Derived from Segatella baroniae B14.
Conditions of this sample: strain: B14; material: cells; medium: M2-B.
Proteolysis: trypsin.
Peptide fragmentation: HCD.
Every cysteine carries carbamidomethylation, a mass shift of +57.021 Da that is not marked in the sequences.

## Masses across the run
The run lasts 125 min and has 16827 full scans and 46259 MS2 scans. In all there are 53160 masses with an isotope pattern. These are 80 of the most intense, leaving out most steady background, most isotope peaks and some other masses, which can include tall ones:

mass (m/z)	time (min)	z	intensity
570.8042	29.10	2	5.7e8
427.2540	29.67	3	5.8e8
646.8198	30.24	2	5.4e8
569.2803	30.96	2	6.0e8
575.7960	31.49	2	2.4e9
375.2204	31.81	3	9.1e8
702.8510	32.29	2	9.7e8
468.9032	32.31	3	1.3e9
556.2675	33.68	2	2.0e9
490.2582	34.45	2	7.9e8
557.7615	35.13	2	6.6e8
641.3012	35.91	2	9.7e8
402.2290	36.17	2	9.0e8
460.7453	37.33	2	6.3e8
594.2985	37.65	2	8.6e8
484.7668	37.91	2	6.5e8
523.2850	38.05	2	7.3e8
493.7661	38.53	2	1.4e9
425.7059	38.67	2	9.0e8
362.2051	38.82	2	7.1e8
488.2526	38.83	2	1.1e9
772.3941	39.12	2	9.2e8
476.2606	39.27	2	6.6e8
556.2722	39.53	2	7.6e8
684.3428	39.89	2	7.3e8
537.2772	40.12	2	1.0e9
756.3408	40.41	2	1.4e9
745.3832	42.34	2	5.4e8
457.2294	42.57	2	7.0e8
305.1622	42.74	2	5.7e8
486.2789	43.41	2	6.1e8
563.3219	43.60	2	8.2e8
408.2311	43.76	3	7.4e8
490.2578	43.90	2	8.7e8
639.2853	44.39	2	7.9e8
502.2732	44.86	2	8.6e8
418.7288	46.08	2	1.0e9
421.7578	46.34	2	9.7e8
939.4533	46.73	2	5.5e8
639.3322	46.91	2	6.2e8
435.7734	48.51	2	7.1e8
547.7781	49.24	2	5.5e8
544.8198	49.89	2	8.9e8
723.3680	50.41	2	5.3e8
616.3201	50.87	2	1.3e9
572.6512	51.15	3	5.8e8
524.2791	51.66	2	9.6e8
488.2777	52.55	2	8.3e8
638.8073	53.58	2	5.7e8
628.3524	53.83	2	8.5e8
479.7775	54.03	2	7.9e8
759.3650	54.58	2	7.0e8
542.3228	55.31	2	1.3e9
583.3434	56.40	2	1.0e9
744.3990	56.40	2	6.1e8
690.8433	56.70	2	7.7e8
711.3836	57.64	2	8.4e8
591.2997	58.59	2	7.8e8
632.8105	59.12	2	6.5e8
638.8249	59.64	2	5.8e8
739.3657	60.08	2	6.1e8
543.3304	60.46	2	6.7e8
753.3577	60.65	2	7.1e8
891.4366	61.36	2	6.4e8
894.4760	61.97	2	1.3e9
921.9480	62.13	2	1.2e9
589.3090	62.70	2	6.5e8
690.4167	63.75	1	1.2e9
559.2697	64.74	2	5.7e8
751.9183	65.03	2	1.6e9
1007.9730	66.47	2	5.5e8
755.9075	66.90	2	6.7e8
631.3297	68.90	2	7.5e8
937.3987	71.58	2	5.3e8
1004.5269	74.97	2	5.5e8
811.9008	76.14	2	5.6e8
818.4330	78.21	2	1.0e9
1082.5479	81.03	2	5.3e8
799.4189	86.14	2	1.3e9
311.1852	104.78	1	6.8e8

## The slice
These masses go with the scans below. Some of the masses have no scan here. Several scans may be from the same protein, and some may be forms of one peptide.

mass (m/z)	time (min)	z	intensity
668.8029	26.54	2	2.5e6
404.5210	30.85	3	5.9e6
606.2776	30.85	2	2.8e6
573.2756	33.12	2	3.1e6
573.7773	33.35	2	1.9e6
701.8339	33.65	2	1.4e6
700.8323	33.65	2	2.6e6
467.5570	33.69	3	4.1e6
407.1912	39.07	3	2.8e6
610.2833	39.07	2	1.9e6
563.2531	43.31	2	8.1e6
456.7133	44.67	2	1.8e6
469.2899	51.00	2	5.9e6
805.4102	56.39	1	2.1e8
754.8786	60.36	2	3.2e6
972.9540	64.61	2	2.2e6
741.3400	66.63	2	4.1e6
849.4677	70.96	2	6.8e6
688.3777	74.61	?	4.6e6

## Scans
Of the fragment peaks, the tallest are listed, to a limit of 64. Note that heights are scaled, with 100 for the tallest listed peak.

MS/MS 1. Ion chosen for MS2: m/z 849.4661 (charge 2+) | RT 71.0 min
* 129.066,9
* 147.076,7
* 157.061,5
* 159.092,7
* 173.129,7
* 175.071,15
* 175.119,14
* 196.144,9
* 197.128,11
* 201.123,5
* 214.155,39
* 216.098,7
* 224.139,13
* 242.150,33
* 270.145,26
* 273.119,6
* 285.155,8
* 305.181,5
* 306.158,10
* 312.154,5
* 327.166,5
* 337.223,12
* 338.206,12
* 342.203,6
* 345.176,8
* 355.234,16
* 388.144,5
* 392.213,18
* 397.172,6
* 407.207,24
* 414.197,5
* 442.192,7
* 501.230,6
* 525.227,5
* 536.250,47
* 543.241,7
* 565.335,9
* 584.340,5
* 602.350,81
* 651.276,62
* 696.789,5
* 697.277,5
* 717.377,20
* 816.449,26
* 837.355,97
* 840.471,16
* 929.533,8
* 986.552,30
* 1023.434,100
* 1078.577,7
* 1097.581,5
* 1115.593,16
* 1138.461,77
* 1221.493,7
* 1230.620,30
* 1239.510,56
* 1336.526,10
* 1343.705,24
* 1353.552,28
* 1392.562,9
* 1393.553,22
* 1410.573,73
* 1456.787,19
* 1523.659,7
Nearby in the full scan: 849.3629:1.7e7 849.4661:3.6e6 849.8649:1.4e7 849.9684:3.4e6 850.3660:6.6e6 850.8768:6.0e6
What it could be:
* QIILDEGIVDPISGTK 0.99
Peak identities: {"y3": 305.181, "y4": 392.213, "y6": 602.350, "y7": 717.377, "y8": 816.449, "y9": 929.533, "y10": 986.552, "y11": 1115.593, "y12": 1230.620, "y13": 1343.705, "y14": 1456.787, "b2": 242.150, "b3": 355.234, "y6-18": 584.340, "y11-18": 1097.581, "b2-18": 224.139, "b3-18": 337.223, "b3-17": 338.206, "b5-18": 565.335, "b10-18": 1078.577, "a2": 214.155, "precursor-18^2": 840.471, "internal VDP": 312.154, "internal ILD": 342.203}
Another precursor seems to contribute: SSLGNTDWWDETMR/2 at m/z 849.36, with b2 175.071, y1 175.119, y2 306.158, b4 345.176, y3 407.207, y4 536.250, y5 651.276, y6 837.355, y7 1023.434, y8 1138.461, y9 1239.510, y10 1353.552, b12 1392.562, y11 1410.573, y12 1523.659

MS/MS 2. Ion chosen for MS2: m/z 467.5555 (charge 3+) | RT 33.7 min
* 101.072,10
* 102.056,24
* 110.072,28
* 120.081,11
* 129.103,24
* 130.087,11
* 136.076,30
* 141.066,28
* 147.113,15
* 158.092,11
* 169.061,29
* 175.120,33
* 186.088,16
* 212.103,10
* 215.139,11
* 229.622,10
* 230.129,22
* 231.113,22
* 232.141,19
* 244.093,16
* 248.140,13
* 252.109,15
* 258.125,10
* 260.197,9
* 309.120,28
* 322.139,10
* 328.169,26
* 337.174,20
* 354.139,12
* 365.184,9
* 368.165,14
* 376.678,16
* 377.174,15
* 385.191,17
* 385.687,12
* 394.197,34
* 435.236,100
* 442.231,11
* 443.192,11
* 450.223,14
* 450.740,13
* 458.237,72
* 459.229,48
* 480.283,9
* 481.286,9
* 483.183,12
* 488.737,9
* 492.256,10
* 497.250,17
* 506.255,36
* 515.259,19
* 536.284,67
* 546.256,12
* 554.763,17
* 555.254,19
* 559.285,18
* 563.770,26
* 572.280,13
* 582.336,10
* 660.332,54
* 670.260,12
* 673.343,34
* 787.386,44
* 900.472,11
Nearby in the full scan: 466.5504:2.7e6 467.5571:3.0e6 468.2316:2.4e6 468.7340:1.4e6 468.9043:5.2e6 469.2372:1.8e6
What it could be:
* EGANEINHTPYR 0.99
Peak identities: {"y1": 175.120, "y3": 435.236, "y4": 536.284, "y5": 673.343, "y5^2": 337.174, "y6": 787.386, "y6^2": 394.197, "y7": 900.472, "y7^2": 450.740, "y8^2": 515.259, "y9^2": 572.280, "y1-17": 158.092, "y5-18^2": 328.169, "y6-18^2": 385.191, "y6-17^2": 385.687, "y8-18^2": 506.255, "y9-17^2": 563.770, "b2-18": 169.061, "b4-18": 354.139, "b5-18": 483.183, "a1": 102.056, "internal AN": 186.088, "internal NE": 244.093, "internal NH": 252.109, "Imm-H": 110.072, "Imm-Y": 136.076}

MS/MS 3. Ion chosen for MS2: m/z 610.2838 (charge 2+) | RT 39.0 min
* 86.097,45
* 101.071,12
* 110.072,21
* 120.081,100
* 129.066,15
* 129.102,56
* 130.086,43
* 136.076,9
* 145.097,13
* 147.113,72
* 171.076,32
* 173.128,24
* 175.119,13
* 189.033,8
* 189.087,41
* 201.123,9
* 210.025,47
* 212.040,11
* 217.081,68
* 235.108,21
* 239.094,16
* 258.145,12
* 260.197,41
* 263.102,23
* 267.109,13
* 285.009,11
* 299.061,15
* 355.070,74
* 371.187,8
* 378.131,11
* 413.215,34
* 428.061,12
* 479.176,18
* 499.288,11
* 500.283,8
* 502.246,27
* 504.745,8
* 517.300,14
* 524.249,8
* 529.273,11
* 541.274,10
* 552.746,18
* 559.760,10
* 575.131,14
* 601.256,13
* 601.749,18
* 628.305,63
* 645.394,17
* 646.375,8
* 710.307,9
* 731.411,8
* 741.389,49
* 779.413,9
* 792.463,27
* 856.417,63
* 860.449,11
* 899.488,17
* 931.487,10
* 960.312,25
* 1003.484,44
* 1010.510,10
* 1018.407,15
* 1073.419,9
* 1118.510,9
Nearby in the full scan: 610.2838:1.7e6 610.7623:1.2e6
What it could be:
* TDFDLSQHEK 0.99
Peak identities: {"y1": 147.113, "y3": 413.215, "y4": 541.274, "y5": 628.305, "y6": 741.389, "y7": 856.417, "y8": 1003.484, "y8^2": 502.246, "y9": 1118.510, "y9^2": 559.760, "b2": 217.081, "b4": 479.176, "y1-18": 129.102, "y1-17": 130.086, "y2-18": 258.145, "y4-17": 524.249, "a2": 189.087, "internal LS-28": 173.128, "internal LS": 201.123, "internal DF-28": 235.108, "internal DF": 263.102, "internal HE": 267.109, "internal DFD": 378.131, "Imm-L/I": 86.097, "Imm-Q": 101.071, "Imm-H": 110.072, "Imm-F": 120.081}

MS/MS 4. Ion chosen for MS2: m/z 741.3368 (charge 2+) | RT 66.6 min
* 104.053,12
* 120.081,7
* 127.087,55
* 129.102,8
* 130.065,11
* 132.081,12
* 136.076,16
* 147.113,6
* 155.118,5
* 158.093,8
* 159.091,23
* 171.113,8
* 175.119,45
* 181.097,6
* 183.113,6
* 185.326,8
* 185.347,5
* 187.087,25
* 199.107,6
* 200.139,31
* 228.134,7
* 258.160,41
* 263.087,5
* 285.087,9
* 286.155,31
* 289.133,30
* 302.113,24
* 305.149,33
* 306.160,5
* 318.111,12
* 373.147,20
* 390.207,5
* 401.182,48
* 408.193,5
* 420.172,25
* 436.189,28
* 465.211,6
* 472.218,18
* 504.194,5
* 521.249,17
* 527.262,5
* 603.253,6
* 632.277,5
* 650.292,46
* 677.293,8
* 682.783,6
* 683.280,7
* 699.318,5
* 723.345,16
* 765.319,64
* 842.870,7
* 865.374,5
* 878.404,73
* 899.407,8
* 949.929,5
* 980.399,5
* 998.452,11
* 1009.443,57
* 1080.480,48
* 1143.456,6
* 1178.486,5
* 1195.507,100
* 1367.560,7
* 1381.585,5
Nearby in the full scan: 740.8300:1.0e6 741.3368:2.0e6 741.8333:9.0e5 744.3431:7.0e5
What it could be:
* VWDAMIDEMNTR isolated at M+1 0.99
Peak identities: {"y1": 175.119, "y3": 390.207, "y4": 521.249, "y5": 650.292, "y6": 765.319, "y7": 878.404, "y8": 1009.443, "y9": 1080.480, "y10": 1195.507, "y11": 1381.585, "b2": 286.155, "b3": 401.182, "b4": 472.218, "b5": 603.253, "y1-17": 158.093, "y5-18": 632.277, "y10-17": 1178.486, "y11-17^2": 682.783, "a2": 258.160, "internal WD": 302.113, "internal DAM": 318.111, "internal WDA": 373.147, "internal WDAM": 504.194, "Imm-M": 104.053, "Imm-W": 159.091, "y11-17^2 M+1": 683.280}

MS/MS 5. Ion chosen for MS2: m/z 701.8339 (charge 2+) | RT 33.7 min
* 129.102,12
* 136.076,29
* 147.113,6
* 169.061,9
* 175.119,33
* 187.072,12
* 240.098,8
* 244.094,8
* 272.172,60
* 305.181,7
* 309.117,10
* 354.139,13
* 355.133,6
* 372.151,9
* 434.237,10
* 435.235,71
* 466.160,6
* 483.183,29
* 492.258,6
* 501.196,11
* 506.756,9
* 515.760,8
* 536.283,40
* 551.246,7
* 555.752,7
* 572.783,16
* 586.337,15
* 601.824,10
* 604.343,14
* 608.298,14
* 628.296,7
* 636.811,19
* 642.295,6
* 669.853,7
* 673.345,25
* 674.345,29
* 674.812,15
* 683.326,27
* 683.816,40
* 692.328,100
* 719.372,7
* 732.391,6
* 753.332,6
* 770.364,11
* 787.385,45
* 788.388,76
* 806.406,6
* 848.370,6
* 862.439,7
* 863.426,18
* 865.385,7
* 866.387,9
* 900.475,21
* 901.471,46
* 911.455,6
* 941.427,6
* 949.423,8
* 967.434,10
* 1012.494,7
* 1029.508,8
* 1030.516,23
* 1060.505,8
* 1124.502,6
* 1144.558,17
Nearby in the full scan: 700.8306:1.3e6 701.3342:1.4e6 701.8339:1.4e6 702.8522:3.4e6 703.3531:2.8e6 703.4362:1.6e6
What it could be:
* EGANEINHTPYR isolated at M+2 0.99
Peak identities: {"y1": 175.119, "y3": 435.235, "y4": 536.283, "y5": 673.345, "y6": 787.385, "y7": 900.475, "y8": 1029.508, "b2": 187.072, "b4": 372.151, "b5": 501.196, "b8": 865.385, "y6-17": 770.364, "y8-17": 1012.494, "y8-17^2": 506.756, "b2-18": 169.061, "b3-18": 240.098, "b4-18": 354.139, "b5-18": 483.183, "b8-17": 848.370, "precursor-17^2": 692.328, "internal NE": 244.094, "Imm-Y": 136.076, "y5 M+1": 674.345, "y6 M+1": 788.388, "b8 M+1": 866.387, "y7 M+1": 901.471, "y8 M+1": 1030.516}

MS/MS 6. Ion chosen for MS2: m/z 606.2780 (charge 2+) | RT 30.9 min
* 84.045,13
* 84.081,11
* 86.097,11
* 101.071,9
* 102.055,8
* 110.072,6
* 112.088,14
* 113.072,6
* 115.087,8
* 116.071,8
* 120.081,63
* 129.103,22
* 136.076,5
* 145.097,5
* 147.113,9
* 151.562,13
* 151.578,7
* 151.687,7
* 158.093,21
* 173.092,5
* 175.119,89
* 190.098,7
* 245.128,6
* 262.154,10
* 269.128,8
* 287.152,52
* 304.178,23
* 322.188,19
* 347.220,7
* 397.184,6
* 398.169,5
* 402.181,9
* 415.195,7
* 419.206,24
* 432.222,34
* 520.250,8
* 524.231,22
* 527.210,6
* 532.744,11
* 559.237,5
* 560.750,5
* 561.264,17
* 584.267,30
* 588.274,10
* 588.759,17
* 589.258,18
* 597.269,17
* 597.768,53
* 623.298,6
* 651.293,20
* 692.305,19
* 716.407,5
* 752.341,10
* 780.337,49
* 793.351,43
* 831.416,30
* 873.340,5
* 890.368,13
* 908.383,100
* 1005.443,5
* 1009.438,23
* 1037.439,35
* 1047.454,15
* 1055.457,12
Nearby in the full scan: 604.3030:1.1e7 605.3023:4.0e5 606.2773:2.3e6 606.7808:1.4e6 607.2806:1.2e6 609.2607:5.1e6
What it could be:
* FRDTMEQER 0.99
Peak identities: {"y1": 175.119, "y3": 432.222, "y4": 561.264, "y5": 692.305, "y6": 793.351, "y6^2": 397.184, "y8^2": 532.744, "b2": 304.178, "b3": 419.206, "b4": 520.250, "b5": 651.293, "b6": 780.337, "b8": 1037.439, "y1-17": 158.093, "y3-17": 415.195, "y8-17": 1047.454, "y8-17^2": 524.231, "b2-17": 287.152, "b3-17": 402.181, "a5": 623.298, "a6": 752.341, "a8": 1009.438, "precursor-18^2": 597.269, "precursor-17^2": 597.768, "Imm-E-18": 84.045, "Imm-Q": 101.071, "Imm-E": 102.055, "Imm-R-17": 112.088, "Imm-F": 120.081}

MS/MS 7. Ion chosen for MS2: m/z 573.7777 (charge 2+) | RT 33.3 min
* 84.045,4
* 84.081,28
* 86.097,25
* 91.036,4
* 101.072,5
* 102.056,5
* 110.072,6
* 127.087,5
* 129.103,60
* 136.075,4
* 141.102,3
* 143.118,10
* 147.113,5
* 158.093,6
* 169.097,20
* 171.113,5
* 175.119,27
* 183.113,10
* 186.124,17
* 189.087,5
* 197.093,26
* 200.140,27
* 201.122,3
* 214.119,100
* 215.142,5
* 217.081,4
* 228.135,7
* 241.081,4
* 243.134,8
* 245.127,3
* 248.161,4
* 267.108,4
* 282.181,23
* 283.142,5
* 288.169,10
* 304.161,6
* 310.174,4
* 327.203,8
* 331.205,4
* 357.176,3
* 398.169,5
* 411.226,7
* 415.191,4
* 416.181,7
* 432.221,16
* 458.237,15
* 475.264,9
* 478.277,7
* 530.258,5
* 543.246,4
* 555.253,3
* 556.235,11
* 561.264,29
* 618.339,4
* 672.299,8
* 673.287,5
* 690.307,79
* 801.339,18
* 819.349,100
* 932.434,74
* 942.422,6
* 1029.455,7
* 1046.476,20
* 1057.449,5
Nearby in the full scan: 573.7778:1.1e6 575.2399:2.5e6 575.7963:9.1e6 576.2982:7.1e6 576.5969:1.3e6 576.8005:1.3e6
What it could be:
* VNIEEEQER isolated at M+1 0.99
Peak identities: {"y1": 175.119, "y2": 304.161, "y3": 432.221, "y4": 561.264, "y5": 690.307, "y6": 819.349, "y7": 932.434, "y8": 1046.476, "b2": 214.119, "b3": 327.203, "y1-17": 158.093, "y3-17": 415.191, "y5-18": 672.299, "y6-18": 801.339, "y8-17": 1029.455, "b2-17": 197.093, "b3-17": 310.174, "a2": 186.124, "internal NI-28": 200.140, "internal NI": 228.135, "internal IE": 243.134, "internal NIE": 357.176, "Imm-E-18": 84.045, "Imm-L/I": 86.097, "Imm-Q": 101.072, "Imm-E": 102.056}

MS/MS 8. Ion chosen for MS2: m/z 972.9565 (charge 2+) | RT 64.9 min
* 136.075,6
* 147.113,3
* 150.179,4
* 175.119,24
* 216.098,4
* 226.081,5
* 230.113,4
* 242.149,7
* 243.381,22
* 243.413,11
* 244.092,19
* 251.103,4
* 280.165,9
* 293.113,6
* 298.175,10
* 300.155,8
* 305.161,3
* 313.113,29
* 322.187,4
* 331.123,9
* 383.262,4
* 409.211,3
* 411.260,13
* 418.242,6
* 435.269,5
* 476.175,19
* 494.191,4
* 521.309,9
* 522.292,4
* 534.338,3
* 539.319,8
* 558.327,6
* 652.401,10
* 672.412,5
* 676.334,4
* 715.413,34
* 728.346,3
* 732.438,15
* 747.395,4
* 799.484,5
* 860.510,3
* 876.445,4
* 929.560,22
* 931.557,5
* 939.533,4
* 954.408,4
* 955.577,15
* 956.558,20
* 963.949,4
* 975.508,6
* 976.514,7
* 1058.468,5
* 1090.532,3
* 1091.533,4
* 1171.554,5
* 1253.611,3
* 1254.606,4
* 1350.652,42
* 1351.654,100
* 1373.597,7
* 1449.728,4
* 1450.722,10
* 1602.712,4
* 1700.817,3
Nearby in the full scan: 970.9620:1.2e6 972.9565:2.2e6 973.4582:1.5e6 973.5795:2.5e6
What it could be:
* NESYVPYDVETSIGVDR isolated at M+2 0.99
Peak identities: {"y1": 175.119, "y7": 747.395, "y8": 876.445, "y9": 975.508, "y10": 1090.532, "y11": 1253.611, "y12": 1350.652, "y13": 1449.728, "b2": 244.092, "b3": 331.123, "b4": 494.191, "b2-18": 226.081, "b3-18": 313.113, "b4-18": 476.175, "a2": 216.098, "Imm-Y": 136.075, "y9 M+1": 976.514, "y10 M+1": 1091.533, "y11 M+1": 1254.606, "y12 M+1": 1351.654, "y13 M+1": 1450.722}

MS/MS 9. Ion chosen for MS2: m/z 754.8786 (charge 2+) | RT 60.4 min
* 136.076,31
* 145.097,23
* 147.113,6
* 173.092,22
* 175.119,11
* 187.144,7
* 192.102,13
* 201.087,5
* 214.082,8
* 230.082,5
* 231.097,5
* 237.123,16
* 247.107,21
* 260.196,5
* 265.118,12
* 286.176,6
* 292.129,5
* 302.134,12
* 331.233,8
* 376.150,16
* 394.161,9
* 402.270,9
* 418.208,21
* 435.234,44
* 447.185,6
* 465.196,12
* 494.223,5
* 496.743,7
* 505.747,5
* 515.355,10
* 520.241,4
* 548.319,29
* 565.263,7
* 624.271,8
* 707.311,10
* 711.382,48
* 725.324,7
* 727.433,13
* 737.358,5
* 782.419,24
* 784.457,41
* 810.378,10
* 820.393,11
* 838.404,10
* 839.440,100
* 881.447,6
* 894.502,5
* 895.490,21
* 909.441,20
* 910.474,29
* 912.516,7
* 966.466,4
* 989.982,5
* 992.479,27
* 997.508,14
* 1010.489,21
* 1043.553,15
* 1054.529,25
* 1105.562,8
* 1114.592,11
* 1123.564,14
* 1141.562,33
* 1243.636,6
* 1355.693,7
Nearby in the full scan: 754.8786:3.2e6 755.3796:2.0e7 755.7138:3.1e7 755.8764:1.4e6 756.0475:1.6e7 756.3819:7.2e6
What it could be:
* YTEAMQGPDLAALK isolated at M+1 0.99
Peak identities: {"y1": 147.113, "y2": 260.196, "y3": 331.233, "y4": 402.270, "y5": 515.355, "y7": 727.433, "y8": 784.457, "y9": 912.516, "y10": 1043.553, "y11": 1114.592, "y12": 1243.636, "b2": 265.118, "b3": 394.161, "b4": 465.196, "y9-18": 894.502, "y9-17": 895.490, "b2-18": 247.107, "b3-18": 376.150, "b4-18": 447.185, "a2": 237.123, "internal TEA": 302.134, "Imm-Y": 136.076}

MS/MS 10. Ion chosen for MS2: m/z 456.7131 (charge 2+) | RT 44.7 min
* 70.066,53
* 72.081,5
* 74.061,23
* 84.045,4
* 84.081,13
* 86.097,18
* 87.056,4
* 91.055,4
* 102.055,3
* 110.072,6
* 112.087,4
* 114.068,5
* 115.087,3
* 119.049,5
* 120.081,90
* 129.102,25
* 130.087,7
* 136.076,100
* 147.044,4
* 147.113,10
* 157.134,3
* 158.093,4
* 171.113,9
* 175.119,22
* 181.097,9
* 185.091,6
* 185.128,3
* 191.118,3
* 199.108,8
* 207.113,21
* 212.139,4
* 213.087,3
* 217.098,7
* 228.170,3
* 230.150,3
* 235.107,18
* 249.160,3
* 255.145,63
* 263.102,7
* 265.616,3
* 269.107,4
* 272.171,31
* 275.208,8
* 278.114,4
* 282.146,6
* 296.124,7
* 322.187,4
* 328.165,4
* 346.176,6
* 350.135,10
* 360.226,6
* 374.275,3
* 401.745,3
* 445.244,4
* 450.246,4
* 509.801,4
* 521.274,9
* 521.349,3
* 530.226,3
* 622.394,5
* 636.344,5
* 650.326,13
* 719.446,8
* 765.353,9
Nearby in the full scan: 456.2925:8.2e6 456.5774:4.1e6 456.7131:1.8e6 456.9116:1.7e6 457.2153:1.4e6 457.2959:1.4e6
What it could be:
* FDEAQFR 0.99
Peak identities: {"y1": 175.119, "y2": 322.187, "y3": 450.246, "y5": 650.326, "y6": 765.353, "b2": 263.102, "y1-17": 158.093, "a2": 235.107, "Imm-E-18": 84.045, "Imm-E": 102.055, "Imm-R-17": 112.087, "Imm-F": 120.081}
Another precursor seems to contribute: YADPTTPTFVKK/3 at m/z 456.58, with y1 147.113, y2 275.208, b3 350.135, y3 374.275, y5 622.394, y6 719.446

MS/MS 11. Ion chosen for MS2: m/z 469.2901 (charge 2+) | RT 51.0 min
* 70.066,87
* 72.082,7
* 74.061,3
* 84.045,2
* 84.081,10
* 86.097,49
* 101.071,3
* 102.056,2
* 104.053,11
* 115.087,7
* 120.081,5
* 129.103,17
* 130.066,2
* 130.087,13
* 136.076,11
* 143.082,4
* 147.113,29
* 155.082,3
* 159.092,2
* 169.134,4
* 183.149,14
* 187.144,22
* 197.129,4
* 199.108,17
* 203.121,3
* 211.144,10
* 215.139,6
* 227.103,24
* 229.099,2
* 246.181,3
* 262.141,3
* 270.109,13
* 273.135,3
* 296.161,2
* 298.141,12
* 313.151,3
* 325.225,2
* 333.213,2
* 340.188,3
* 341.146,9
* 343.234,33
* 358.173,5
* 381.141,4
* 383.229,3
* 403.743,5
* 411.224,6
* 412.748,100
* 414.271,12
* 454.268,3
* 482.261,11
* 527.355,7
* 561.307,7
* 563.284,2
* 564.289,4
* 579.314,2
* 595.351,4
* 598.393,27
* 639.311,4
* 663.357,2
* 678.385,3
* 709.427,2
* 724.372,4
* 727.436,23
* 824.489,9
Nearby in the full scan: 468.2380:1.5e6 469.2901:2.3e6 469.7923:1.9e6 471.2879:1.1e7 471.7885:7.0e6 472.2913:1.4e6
What it could be:
* LPEALAPVK 0.99
Peak identities: {"y1": 147.113, "y2": 246.181, "y3": 343.234, "y4": 414.271, "y5": 527.355, "y6": 598.393, "y7": 727.436, "y8": 824.489, "y8^2": 412.748, "b2": 211.144, "b3": 340.188, "b4": 411.224, "b6": 595.351, "y1-18": 129.103, "y1-17": 130.087, "y3-18": 325.225, "y7-18": 709.427, "y8-18^2": 403.743, "a2": 183.149, "a4": 383.229, "internal PV-28": 169.134, "internal PV": 197.129, "internal PE-28": 199.108, "internal PE": 227.103, "internal PEA": 298.141, "internal PEALA": 482.261, "internal PEALAP": 579.314, "Imm-P": 70.066, "Imm-V": 72.082, "Imm-E-18": 84.045, "Imm-K-17": 84.081, "Imm-L/I": 86.097, "Imm-E": 102.056}

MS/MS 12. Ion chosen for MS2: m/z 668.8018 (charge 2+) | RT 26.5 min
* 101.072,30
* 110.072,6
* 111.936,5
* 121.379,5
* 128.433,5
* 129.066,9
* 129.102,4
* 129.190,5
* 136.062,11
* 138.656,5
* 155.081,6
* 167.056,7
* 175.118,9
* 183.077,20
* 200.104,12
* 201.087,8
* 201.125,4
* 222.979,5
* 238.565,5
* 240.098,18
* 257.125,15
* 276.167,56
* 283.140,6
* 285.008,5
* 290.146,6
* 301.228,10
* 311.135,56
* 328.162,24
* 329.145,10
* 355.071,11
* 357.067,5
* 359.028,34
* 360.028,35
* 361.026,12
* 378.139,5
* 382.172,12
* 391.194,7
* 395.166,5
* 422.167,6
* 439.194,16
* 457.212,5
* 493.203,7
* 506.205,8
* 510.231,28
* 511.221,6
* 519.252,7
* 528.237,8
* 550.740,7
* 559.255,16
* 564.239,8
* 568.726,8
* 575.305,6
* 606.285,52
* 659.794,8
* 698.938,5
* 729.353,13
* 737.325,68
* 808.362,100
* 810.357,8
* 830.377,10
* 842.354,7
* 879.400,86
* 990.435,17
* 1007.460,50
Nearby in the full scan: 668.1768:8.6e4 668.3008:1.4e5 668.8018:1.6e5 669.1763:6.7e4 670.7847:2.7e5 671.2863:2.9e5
What it could be:
* EAQQAAMSQDTR isolated at M+1 0.99
Peak identities: {"y1": 175.118, "y2": 276.167, "y3": 391.194, "y4": 519.252, "y5": 606.285, "y6": 737.325, "y7": 808.362, "y8": 879.400, "y9": 1007.460, "b2": 201.087, "b3": 329.145, "b5": 528.237, "y9-17": 990.435, "y10-18^2": 559.255, "b2-18": 183.077, "b3-18": 311.135, "b4-18": 439.194, "b5-18": 510.231, "precursor-17^2": 659.794, "internal AQ": 200.104, "internal QQ": 257.125, "internal AQQ": 328.162, "Imm-Q": 101.072}

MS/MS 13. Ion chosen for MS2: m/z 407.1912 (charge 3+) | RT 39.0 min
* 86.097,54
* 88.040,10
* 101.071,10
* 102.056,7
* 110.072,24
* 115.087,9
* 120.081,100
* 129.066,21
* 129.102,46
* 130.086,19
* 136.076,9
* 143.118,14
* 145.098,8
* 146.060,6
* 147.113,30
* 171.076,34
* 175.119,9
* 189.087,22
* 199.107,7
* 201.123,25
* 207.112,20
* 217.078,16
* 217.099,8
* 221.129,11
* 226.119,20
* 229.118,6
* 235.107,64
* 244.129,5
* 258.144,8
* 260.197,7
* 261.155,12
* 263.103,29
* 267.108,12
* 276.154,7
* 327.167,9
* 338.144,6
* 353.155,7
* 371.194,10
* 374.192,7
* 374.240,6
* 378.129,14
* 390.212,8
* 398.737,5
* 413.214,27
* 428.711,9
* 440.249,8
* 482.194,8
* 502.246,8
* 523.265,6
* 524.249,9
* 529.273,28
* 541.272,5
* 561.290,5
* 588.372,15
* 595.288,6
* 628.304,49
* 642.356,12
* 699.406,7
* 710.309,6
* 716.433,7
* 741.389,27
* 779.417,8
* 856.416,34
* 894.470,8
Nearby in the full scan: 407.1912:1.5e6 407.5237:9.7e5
Same neutral mass as scan 3, at another charge and at about the same time. Recurring here: scan 3's y1, y3, y4, y5, y6, y7 and y8^2.
What it could be:
* TDFDLSQHEK 0.99
Peak identities: {"y1": 147.113, "y2": 276.154, "y3": 413.214, "y3^2": 207.112, "y4": 541.272, "y5": 628.304, "y6": 741.389, "y6^2": 371.194, "y7": 856.416, "y7^2": 428.711, "y8^2": 502.246, "y1-18": 129.102, "y1-17": 130.086, "y2-18": 258.144, "y4-18": 523.265, "y4-17": 524.249, "a2": 189.087, "internal LS": 201.123, "internal DL": 229.118, "internal DF-28": 235.107, "internal DF": 263.103, "internal HE": 267.108, "internal SQH": 353.155, "internal DFD": 378.129, "Imm-L/I": 86.097, "Imm-D": 88.040, "Imm-Q": 101.071, "Imm-E": 102.056, "Imm-H": 110.072, "Imm-F": 120.081}

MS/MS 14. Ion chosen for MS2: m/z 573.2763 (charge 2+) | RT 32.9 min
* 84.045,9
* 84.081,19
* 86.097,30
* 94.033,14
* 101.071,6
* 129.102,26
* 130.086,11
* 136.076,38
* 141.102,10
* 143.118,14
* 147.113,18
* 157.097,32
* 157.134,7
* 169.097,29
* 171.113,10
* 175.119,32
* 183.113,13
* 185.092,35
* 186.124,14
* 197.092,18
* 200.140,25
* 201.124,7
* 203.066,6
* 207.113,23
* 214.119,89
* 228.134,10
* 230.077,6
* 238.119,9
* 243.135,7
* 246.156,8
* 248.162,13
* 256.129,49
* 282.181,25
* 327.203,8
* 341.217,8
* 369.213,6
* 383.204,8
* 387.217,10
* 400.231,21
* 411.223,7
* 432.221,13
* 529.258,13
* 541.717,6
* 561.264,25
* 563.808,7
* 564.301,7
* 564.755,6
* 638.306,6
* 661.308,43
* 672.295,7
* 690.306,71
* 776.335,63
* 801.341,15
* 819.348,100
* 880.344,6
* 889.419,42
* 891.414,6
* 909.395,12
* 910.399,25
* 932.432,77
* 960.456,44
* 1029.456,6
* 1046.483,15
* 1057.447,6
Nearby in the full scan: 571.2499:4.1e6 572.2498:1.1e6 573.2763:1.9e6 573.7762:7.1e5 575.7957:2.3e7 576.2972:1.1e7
What it could be:
* VNIEEEQER 0.99
Peak identities: {"y1": 175.119, "y3": 432.221, "y4": 561.264, "y5": 690.306, "y6": 819.348, "y7": 932.432, "y8": 1046.483, "b2": 214.119, "b3": 327.203, "y5-18": 672.295, "y6-18": 801.341, "y8-17": 1029.456, "b2-17": 197.092, "a2": 186.124, "Imm-E-18": 84.045, "Imm-L/I": 86.097, "Imm-Q": 101.071}

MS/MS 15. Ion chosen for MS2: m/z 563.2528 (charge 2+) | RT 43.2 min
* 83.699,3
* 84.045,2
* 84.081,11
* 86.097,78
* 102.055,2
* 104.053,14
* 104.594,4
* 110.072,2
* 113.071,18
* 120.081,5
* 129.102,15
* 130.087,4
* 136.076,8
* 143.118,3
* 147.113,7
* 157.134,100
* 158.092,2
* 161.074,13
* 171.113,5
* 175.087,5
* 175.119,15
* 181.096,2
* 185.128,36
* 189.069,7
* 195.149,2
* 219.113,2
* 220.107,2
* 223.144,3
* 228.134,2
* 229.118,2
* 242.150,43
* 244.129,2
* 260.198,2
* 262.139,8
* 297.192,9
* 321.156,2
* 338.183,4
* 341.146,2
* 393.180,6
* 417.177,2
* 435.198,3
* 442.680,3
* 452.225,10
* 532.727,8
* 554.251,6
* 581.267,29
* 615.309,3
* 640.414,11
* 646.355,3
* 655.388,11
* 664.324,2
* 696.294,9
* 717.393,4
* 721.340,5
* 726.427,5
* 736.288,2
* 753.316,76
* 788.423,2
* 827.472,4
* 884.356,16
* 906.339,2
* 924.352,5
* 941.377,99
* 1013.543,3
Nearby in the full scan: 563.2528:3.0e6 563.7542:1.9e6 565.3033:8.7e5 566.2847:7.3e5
What it could be:
* ALGMGDENYR 0.99
Peak identities: {"y1": 175.119, "y2": 338.183, "y3": 452.225, "y4": 581.267, "y5": 696.294, "y6": 753.316, "y7": 884.356, "y7^2": 442.680, "y8": 941.377, "b2": 185.128, "b3": 242.150, "y1-17": 158.092, "y2-17": 321.156, "y3-17": 435.198, "y6-17": 736.288, "y8-17": 924.352, "a2": 157.134, "precursor-18^2": 554.251, "internal LG-28": 143.118, "internal GM-28": 161.074, "internal LG": 171.113, "internal GM": 189.069, "Imm-E-18": 84.045, "Imm-L/I": 86.097, "Imm-E": 102.055, "Imm-M": 104.053, "Imm-Y": 136.076}

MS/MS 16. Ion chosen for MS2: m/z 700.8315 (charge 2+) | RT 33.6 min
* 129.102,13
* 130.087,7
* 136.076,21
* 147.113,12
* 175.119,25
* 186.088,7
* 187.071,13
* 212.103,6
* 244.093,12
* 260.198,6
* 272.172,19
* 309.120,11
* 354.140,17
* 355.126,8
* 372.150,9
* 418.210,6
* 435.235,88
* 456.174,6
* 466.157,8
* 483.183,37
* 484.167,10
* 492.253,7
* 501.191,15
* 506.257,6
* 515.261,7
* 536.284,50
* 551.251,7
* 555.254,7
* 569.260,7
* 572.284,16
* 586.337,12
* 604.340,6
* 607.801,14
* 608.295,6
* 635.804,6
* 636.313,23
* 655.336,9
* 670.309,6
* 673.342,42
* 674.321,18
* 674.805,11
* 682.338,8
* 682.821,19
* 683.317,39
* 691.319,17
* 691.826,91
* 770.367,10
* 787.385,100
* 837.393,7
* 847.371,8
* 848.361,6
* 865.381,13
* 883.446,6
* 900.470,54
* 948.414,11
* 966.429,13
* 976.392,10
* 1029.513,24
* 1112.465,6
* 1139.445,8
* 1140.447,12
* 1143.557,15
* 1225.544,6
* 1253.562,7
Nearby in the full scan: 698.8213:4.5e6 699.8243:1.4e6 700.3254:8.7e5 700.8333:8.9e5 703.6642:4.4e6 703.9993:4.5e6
Same neutral mass as scan 2, in a different charge state and at about the same time. Recurring here: scan 2's y1, y3, y4, y5, y6, y7, y8^2 and y9^2.
What it could be:
* EGANEINHTPYR 0.99
Peak identities: {"y1": 175.119, "y3": 435.235, "y4": 536.284, "y5": 673.342, "y6": 787.385, "y7": 900.470, "y8": 1029.513, "y8^2": 515.261, "y9": 1143.557, "y9^2": 572.284, "y10^2": 607.801, "y11^2": 636.313, "b2": 187.071, "b4": 372.150, "b5": 501.191, "b8": 865.381, "b9": 966.429, "y3-17": 418.210, "y5-18": 655.336, "y7-17": 883.446, "y8-18^2": 506.257, "b4-18": 354.140, "b4-17": 355.126, "b5-18": 483.183, "b5-17": 484.167, "b8-18": 847.371, "b8-17": 848.361, "b9-18": 948.414, "precursor-18^2": 691.826, "internal AN": 186.088, "internal NE": 244.093, "Imm-Y": 136.076}

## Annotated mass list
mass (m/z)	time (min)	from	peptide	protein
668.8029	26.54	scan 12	EAQQAAMSQDTR isolated at M+1	secA
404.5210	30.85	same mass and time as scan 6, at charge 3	FRDTMEQER	glyS
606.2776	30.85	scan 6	FRDTMEQER	glyS
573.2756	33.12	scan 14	VNIEEEQER	secA
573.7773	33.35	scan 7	VNIEEEQER isolated at M+1	secA
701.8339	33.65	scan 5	EGANEINHTPYR isolated at M+2	secA
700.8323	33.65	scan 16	EGANEINHTPYR	secA
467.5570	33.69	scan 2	EGANEINHTPYR	secA
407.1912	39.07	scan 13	TDFDLSQHEK	glyS
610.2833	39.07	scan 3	TDFDLSQHEK	glyS
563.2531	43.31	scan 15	ALGMGDENYR	glyS
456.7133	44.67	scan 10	FDEAQFR	glyS
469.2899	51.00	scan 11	LPEALAPVK	glyS
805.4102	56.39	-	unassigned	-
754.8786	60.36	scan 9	YTEAMQGPDLAALK isolated at M+1	glyS
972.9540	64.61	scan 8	NESYVPYDVETSIGVDR isolated at M+2	glyS
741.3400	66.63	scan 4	VWDAMIDEMNTR isolated at M+1	secA
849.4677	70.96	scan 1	QIILDEGIVDPISGTK	glyS
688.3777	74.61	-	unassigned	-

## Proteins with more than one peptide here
- Scans 1, 3, 6, 8, 9, 10, 11, 13 and 15: 8 peptides of Glycine--tRNA ligase (glyS, D8DZA3, Segatella baroniae). These scans cover residues 130-136, 156-185, 294-303, 338-347, 361-377, 403-411 and 481-489 of its 519 residues.
- Scans 2, 4, 5, 7, 12, 14 and 16: 4 peptides of Protein translocase subunit SecA (secA, D8DT73, Segatella baroniae). These scans cover residues 1008-1019, 1055-1063 and 1067-1090 of its 1119 residues.